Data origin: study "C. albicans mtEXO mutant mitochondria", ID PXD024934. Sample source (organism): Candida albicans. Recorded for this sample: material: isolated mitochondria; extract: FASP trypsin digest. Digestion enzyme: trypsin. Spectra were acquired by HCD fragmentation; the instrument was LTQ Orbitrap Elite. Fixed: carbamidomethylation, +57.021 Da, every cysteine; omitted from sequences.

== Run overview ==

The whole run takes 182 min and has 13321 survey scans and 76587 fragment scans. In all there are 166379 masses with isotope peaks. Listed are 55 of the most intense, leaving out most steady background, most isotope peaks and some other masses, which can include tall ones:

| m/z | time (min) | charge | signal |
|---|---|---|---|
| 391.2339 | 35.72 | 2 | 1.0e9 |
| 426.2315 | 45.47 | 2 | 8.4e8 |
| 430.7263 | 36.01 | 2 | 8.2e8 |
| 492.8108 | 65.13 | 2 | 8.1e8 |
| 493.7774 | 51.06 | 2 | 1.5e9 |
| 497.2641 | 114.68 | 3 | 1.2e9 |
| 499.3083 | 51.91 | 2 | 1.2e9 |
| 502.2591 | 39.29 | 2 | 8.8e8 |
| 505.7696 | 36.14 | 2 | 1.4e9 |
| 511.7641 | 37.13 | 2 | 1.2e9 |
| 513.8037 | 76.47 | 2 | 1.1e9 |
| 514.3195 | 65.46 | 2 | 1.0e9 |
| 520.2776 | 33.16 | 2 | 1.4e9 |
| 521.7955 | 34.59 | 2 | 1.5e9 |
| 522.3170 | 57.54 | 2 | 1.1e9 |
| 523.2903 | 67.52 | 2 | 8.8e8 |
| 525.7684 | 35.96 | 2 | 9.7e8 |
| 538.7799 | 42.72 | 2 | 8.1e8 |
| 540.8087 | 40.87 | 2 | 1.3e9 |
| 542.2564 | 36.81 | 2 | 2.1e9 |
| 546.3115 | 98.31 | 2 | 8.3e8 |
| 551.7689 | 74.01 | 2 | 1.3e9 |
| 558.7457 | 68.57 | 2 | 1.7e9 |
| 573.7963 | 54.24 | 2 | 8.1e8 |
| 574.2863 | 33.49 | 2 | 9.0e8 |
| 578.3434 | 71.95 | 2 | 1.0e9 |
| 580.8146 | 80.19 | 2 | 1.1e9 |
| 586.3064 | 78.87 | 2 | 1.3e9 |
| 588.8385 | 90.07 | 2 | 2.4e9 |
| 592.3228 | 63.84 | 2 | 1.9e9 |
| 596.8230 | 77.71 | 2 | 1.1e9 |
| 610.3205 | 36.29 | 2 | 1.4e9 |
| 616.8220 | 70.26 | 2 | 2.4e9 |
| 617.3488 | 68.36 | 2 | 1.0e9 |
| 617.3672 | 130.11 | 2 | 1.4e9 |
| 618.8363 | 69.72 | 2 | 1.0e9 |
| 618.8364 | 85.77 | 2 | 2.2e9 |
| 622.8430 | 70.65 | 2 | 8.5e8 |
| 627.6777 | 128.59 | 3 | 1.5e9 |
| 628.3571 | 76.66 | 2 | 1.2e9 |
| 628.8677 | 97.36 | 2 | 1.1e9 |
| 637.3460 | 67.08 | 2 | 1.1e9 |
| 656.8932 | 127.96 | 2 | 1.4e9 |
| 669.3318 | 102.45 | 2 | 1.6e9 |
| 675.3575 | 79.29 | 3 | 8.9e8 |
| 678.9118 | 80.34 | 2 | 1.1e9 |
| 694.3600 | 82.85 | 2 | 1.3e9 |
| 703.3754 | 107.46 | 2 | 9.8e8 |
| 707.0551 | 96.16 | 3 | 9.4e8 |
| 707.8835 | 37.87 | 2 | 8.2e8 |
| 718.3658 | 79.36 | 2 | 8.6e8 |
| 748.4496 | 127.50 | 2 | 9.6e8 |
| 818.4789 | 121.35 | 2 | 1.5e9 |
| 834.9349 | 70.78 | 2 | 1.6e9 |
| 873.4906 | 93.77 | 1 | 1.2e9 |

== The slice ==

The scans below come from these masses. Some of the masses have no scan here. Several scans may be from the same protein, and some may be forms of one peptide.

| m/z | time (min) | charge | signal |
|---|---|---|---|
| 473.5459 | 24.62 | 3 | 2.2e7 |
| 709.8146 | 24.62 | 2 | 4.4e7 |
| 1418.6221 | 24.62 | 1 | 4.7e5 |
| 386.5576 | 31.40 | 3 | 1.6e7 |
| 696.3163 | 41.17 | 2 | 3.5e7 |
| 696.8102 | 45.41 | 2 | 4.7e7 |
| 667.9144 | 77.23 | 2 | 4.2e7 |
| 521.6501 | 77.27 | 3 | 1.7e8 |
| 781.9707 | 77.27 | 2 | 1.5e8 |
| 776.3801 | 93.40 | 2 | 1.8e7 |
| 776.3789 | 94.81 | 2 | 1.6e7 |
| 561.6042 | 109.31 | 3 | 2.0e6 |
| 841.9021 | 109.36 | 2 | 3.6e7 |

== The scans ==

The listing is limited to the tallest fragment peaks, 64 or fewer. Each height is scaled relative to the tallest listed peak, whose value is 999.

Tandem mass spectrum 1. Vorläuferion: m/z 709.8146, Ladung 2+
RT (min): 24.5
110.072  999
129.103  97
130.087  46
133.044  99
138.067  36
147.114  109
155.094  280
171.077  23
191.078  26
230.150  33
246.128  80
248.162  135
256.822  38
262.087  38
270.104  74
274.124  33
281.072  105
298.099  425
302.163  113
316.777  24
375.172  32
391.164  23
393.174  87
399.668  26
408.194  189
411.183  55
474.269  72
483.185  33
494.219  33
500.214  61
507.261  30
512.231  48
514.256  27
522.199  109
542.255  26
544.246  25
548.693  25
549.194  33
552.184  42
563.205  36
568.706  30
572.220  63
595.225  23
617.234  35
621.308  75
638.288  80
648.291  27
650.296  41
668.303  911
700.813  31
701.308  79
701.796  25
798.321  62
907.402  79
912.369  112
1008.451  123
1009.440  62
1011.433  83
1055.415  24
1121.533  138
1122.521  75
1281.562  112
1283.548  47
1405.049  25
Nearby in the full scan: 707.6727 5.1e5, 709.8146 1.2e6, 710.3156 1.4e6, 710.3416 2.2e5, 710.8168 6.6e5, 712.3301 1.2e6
Peptide candidates:
* HCLTGNDNVCTK (very strong, 99%)
Protein: Adh5p (ADH5, A0A1D8PS45)
Identified fragments:
110.07,Imm-H
129.10,y1-H2O
130.09,y1-NH3
133.04,Imm-C(cam)
147.11,y1
230.15,y2-H2O
246.13,CL-CO internal
248.16,y2
262.09,CT internal
270.10,a2
274.12,CL internal
298.10,b2
375.17,CLT internal
391.16,y3-NH3
393.17,b3-H2O
399.67,b7++
408.19,y3
411.18,b3
494.22,b4-H2O
507.26,y4
512.23,b4
621.31,y5
700.81,prec-H2O++
701.31,prec-NH3++
798.32,b7
907.40,y8
912.37,b8
1008.45,y9
1011.43,b9
1121.53,y10
1281.56,y11

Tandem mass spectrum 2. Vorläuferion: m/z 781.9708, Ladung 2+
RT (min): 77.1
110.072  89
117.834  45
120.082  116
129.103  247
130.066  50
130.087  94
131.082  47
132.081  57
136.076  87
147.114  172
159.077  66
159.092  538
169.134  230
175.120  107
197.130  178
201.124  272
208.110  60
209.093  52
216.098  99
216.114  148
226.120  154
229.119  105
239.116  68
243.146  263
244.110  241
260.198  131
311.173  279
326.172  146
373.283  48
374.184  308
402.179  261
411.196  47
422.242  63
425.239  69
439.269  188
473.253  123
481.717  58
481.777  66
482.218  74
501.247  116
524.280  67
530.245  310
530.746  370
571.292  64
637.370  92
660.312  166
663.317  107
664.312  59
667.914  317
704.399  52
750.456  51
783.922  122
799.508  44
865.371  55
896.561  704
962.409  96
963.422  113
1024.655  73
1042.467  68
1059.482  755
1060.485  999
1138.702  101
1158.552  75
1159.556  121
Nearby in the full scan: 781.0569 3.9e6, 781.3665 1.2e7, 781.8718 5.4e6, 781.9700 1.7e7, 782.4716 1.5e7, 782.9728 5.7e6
Peptide candidates:
* DLPVNKPGAGQLLLK (very strong, 99%)
Protein: Adh5p (ADH5, A0A1D8PS45)
Identified fragments:
129.10,y1-H2O
130.09,y1-NH3
147.11,y1
201.12,a2
226.12,PGA internal
229.12,b2
260.20,y2
311.17,PVN internal
326.17,b3
373.28,y3
425.24,b4
439.27,PVNK internal
667.91,y13++
799.51,y8
896.56,y9
1024.66,y10
1138.70,y11

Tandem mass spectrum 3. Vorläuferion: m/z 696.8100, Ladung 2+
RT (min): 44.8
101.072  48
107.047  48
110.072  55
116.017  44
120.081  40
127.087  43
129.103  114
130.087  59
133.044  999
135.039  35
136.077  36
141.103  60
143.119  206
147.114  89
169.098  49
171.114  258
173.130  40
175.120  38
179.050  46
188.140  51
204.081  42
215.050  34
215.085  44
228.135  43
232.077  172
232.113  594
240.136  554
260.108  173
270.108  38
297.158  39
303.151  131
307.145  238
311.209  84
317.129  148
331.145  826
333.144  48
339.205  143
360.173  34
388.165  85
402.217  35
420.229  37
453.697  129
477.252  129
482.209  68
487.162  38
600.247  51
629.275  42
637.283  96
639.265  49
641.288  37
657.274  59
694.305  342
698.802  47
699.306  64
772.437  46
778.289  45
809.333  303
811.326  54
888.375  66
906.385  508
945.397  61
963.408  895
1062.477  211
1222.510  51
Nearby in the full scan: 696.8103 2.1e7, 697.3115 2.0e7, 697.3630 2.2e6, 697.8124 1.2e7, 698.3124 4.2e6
Peptide candidates:
* VACVGPN[+0.9840]GCGLCK (very strong, 99%)
Protein: Adh5p (ADH5, A0A1D8PS45)
Identified fragments:
129.10,y1-H2O
130.09,y1-NH3
133.04,Imm-C(cam)
143.12,a2
147.11,y1
171.11,b2
204.08,AC-CO internal
232.08,AC internal
232.11,CV-CO internal
260.11,CV internal
270.11,GPN[+0.9840] internal
303.15,a3
307.15,y2
317.13,CVG internal
331.15,b3
388.17,ACVG internal
402.22,y3-H2O
420.23,y3
453.70,y8++
477.25,y4
482.21,y9++
487.16,PN[+0.9840]GCG internal
600.25,PN[+0.9840]GCGL internal
637.28,y5
694.31,y6
809.33,y7
906.39,y8
963.41,y9
1062.48,y10
1222.51,y11

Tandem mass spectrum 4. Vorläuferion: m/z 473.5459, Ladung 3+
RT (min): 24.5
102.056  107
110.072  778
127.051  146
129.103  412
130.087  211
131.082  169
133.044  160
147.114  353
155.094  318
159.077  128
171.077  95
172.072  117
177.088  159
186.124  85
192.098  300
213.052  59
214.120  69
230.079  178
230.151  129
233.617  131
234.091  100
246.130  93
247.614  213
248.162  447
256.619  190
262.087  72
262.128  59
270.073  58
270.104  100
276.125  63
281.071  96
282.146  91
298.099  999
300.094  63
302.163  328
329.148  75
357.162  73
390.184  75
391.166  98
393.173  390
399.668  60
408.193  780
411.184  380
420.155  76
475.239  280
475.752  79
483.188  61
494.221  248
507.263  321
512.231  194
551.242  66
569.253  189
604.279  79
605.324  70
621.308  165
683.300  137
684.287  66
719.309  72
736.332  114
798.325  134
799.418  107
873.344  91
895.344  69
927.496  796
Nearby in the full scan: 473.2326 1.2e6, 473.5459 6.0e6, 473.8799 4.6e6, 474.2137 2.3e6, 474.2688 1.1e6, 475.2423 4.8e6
The same neutral mass as scan 1, in a different charge state and at about the same time. The peaks in common include scan 1's b4, b7, b7++, y1, y2, y3, y4 and y5.
Peptide candidates:
* HCLTGNDNVCTK (very strong, 99%)
Protein: Adh5p (ADH5, A0A1D8PS45)
Identified fragments:
110.07,Imm-H
129.10,y1-H2O
130.09,y1-NH3
131.08,TG-CO internal
133.04,Imm-C(cam)
147.11,y1
159.08,TG internal
172.07,GN internal
186.12,NV-CO internal
214.12,NV internal
230.08,ND internal
230.15,y2-H2O
234.09,CT-CO internal
247.61,b4-H2O++
248.16,y2
256.62,b4++
262.09,CT internal
270.10,a2
276.13,b5-H2O++
298.10,b2
329.15,DNV internal
390.18,y3-H2O
391.17,y3-NH3
393.17,b3-H2O
399.67,b7++
408.19,y3
411.18,b3
494.22,b4-H2O
507.26,y4
512.23,b4
551.24,b5-H2O
569.25,b5
604.28,y5-NH3
621.31,y5
683.30,b6
719.31,y6-NH3
736.33,y6
798.33,b7
895.34,b8-NH3

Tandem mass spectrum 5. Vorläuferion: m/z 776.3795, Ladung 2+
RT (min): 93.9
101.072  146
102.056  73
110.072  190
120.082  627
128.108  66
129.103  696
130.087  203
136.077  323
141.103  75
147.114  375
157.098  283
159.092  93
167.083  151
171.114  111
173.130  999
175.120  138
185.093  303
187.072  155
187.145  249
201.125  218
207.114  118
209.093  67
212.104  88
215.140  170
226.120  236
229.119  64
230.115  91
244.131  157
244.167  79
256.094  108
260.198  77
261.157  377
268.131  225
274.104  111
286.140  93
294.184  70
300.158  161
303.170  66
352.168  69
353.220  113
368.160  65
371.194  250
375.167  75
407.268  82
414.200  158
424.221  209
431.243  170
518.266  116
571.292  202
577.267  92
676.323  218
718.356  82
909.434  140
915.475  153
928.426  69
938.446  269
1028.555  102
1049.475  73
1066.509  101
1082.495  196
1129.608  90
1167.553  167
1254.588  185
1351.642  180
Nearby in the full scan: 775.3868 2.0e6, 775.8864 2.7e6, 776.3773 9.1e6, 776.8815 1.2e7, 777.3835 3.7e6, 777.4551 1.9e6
Peptide candidates:
* SIPSTQYGFFYNK (very strong, 99%)
Protein: Adh5p (ADH5, A0A1D8PS45)
Identified fragments:
101.07,Imm-Q
120.08,Imm-F
129.10,y1-H2O
130.09,y1-NH3
136.08,Imm-Y
147.11,y1
157.10,PS-CO internal
167.08,PS-H2O internal
173.13,a2
185.09,PS internal
201.13,b2
212.10,TQ-H2O internal
230.12,TQ internal
244.13,y2-NH3
261.16,y2
268.13,PST-H2O internal
286.14,PST internal
352.17,GFF internal
368.16,YGF internal
414.20,PSTQ internal
424.22,y3
571.29,y4
577.27,PSTQY internal
676.32,y11++
718.36,y5
938.45,y7
1049.48,y8-NH3
1066.51,y8
1167.55,y9
1254.59,y10
1351.64,y11
Likely also present: ADSFTLNELQHFK (2+), giving b2 187.07, b3 274.10, y2 294.18, y3 431.24, y7 915.48, y8 1028.56, y9 1129.61

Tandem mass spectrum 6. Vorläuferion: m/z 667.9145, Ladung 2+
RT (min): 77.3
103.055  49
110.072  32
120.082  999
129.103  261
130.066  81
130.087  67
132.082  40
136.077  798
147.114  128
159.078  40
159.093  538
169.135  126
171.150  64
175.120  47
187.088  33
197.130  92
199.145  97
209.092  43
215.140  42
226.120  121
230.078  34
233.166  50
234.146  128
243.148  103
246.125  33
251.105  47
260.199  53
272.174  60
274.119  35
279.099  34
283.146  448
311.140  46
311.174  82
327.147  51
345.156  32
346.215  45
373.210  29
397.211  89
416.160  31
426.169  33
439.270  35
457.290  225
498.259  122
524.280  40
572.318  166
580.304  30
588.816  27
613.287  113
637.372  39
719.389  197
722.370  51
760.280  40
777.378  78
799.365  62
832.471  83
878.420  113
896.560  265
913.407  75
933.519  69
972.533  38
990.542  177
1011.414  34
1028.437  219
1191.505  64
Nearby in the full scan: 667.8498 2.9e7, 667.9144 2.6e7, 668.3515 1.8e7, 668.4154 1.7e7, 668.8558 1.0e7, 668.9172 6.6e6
Relative to scan 2, the neutral mass is about 228.11 Da lighter. Shared peaks include that scan's y1, y2 and y9. Moved by the same mass: scan 2's b4 to 197.13 (b2 here).
Peptide candidates:
* PVNKPGAGQLLLK (weak, 60%)
Protein: Adh5p (ADH5, A0A1D8PS45), if the peptide is right
Identified fragments:
129.10,y1-H2O
130.09,y1-NH3
147.11,y1
169.14,a2
197.13,b2
260.20,y2
311.17,b3
439.27,b4
896.56,y9

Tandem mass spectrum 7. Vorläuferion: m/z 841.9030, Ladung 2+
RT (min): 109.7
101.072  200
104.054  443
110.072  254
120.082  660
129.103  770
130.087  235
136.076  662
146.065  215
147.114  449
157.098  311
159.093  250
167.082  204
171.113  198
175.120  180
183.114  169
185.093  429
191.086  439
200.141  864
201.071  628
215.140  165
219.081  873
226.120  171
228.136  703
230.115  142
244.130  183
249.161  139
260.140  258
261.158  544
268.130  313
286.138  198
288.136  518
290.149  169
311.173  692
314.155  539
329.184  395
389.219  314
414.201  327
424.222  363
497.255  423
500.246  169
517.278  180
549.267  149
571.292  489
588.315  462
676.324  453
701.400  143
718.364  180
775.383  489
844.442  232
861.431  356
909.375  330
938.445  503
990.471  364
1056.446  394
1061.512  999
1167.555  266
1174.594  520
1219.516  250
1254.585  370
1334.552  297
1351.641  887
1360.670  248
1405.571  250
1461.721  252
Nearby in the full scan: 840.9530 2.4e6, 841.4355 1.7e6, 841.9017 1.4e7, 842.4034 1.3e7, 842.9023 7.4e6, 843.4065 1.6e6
Against scan 5, this peptide measures about 131.05 Da heavier. The peaks in common include that scan's y3, y4, y5, y7, y9, y10, y11 and y11++.
Peptide candidates:
* MSIPSTQYGFFYNK (very strong, 99%)
Protein: Adh5p (ADH5, A0A1D8PS45)
Identified fragments:
101.07,Imm-Q
104.05,Imm-M
120.08,Imm-F
129.10,y1-H2O
130.09,y1-NH3
136.08,Imm-Y
147.11,y1
191.09,a2
201.07,b2-H2O
219.08,b2
244.13,y2-NH3
261.16,y2
314.16,b3-H2O
414.20,PSTQ internal
424.22,y3
571.29,y4
676.32,y11++
718.36,y5
775.38,y6
938.45,y7
1167.56,y9
1254.59,y10
1351.64,y11

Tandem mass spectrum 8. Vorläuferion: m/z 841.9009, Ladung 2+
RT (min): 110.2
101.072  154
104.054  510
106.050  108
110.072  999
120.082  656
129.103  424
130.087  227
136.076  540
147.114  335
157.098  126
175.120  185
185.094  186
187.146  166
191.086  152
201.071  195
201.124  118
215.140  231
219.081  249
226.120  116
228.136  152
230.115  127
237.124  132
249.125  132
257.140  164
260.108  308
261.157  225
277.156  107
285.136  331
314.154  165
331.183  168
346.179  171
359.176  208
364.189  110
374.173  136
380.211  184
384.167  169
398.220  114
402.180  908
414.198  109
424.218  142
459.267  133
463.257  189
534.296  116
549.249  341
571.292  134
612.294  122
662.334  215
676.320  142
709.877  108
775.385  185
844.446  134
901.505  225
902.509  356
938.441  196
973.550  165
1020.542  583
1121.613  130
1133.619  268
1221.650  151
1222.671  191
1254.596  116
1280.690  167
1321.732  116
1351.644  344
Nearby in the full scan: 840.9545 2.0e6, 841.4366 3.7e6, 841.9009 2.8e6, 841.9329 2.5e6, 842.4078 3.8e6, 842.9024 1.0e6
Same precursor as scan 7. The peaks in common include that scan's y2, y3, y4, y6, y7, y10, y11 and y11++.
Peptide candidates:
* MSIPSTQYGFFYNK (very strong, 99%)
Protein: Adh5p (ADH5, A0A1D8PS45)
Identified fragments:
101.07,Imm-Q
104.05,Imm-M
120.08,Imm-F
129.10,y1-H2O
130.09,y1-NH3
136.08,Imm-Y
147.11,y1
191.09,a2
201.07,b2-H2O
219.08,b2
261.16,y2
314.15,b3-H2O
414.20,PSTQ internal
424.22,y3
571.29,y4
676.32,y11++
775.39,y6
938.44,y7
1254.60,y10
1351.64,y11

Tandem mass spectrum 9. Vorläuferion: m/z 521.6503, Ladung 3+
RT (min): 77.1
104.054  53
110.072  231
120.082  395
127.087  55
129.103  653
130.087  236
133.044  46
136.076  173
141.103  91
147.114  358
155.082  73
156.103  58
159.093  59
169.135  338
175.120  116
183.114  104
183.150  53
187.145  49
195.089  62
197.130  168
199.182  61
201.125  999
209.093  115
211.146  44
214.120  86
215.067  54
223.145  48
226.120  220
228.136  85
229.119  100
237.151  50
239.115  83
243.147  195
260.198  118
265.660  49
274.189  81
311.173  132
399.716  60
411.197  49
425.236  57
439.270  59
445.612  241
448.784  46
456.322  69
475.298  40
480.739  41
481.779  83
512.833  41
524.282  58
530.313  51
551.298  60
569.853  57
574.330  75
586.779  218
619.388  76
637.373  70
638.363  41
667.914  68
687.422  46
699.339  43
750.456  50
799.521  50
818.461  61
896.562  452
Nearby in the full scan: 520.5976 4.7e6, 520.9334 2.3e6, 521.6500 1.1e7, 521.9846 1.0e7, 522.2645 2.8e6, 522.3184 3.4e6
Same neutral mass as scan 2, at another charge and at about the same time. Recurring here: that scan's b2, y1, y2, y9 and y13++.
Peptide candidates:
* DLPVNKPGAGQLLLK (very strong, 99%)
Protein: Adh5p (ADH5, A0A1D8PS45)
Identified fragments:
129.10,y1-H2O
130.09,y1-NH3
147.11,y1
187.15,y3++
201.13,a2
226.12,PGA internal
229.12,b2
260.20,y2
311.17,PVN internal
411.20,PGAGQ internal
439.27,PVNK internal
445.61,y13+++
448.78,y9++
512.83,y10++
524.28,PGAGQL internal
569.85,y11++
619.39,y12++
667.91,y13++
896.56,y9

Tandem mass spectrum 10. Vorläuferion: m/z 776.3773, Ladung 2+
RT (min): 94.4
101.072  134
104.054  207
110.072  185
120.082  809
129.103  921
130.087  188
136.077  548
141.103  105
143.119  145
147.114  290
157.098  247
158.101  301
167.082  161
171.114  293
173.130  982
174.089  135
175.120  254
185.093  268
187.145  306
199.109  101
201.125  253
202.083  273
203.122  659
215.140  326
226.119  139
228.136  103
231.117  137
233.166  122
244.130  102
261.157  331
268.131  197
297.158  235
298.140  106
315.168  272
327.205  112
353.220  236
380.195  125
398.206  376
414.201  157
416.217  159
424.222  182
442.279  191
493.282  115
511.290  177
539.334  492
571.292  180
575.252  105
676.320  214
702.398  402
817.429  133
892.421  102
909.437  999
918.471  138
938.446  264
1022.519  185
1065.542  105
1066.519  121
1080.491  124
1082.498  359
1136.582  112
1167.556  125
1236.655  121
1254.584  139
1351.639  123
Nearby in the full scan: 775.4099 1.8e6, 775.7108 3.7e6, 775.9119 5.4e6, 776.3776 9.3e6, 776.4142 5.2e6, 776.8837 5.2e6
Same precursor as scan 5. Recurring here: that scan's y2, y3, y4, y7, y9, y10, y11 and y11++.
Peptide candidates:
* SIPSTQYGFFYNK (strong, 90%)
Protein: Adh5p (ADH5, A0A1D8PS45)
Identified fragments:
101.07,Imm-Q
120.08,Imm-F
129.10,y1-H2O
130.09,y1-NH3
136.08,Imm-Y
147.11,y1
173.13,a2
201.13,b2
244.13,y2-NH3
261.16,y2
414.20,PSTQ internal
424.22,y3
571.29,y4
676.32,y11++
938.45,y7
1167.56,y9
1254.58,y10
1351.64,y11
Likely also present: MVPTKPM[+15.9949]CVEAFTDYPPLGR (3+), giving y1 175.12, b2 231.12, y4 442.28, y5 539.33, y6 702.40, y7 817.43, y8 918.47, y9 1065.54, y10 1136.58

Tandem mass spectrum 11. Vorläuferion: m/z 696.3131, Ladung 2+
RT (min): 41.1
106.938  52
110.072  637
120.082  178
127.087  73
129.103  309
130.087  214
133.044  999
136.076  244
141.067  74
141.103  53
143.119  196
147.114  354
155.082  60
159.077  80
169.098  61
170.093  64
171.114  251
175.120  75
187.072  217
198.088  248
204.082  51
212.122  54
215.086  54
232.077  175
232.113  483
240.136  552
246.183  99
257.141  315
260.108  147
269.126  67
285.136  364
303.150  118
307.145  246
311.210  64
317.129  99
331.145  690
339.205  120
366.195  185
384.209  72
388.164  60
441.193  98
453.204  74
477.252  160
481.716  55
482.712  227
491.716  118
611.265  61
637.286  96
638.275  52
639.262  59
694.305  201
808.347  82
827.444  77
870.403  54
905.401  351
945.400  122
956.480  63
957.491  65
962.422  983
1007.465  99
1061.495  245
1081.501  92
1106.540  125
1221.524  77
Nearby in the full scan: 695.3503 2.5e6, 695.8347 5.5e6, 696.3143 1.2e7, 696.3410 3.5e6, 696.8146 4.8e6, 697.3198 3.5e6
Relative to scan 3, this peptide measures about 0.99 Da lighter. Recurring here: that scan's b2, b3, y1, y2, y4, y5 and y6. Moved by the same mass, divided by the ion's charge: that scan's y7 to 808.35, y8 to 905.40, y8++ to 453.20, y9 to 962.42, y9++ to 481.72.
Peptide candidates:
* VACVGPNGCGLCK (strong, 90%)
Protein: Adh5p (ADH5, A0A1D8PS45)
Identified fragments:
129.10,y1-H2O
130.09,y1-NH3
133.04,Imm-C(cam)
143.12,a2
147.11,y1
171.11,b2
269.13,GPN internal
303.15,a3
307.15,y2
317.13,CVG internal
331.15,b3
388.16,ACVG internal
453.20,y8++
477.25,y4
481.72,y9++
611.27,y11++
637.29,y5
638.28,y12-NH3++
694.31,y6
808.35,y7
905.40,y8
945.40,y9-NH3
962.42,y9
1061.50,y10
1221.52,y11

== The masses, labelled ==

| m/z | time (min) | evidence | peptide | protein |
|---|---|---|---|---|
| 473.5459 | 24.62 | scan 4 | HCLTGNDNVCTK | ADH5 |
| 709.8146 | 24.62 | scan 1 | HCLTGNDNVCTK | ADH5 |
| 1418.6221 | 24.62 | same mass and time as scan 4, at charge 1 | HCLTGNDNVCTK | ADH5 |
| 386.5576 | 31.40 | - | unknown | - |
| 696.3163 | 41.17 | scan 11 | VACVGPNGCGLCK | ADH5 |
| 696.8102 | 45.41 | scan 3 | VACVGPN[+0.9840]GCGLCK | ADH5 |
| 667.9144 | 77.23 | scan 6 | PVNKPGAGQLLLK (uncertain) | ADH5, if the peptide is right |
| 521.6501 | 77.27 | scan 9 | DLPVNKPGAGQLLLK | ADH5 |
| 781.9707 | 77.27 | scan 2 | DLPVNKPGAGQLLLK | ADH5 |
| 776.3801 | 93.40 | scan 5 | SIPSTQYGFFYNK | ADH5 |
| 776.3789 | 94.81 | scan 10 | SIPSTQYGFFYNK | ADH5 |
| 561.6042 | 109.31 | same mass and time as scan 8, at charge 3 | MSIPSTQYGFFYNK | ADH5 |
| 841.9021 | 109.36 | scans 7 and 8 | MSIPSTQYGFFYNK | ADH5 |

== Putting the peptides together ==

- Scans 1, 2, 3, 4, 5, 7, 8, 9, 10 and 11: 5 peptides of Adh5p (ADH5, A0A1D8PS45). These scans cover residues 1-14, 23-37 and 87-111 of its 336 residues. Scan 6 may belong here too.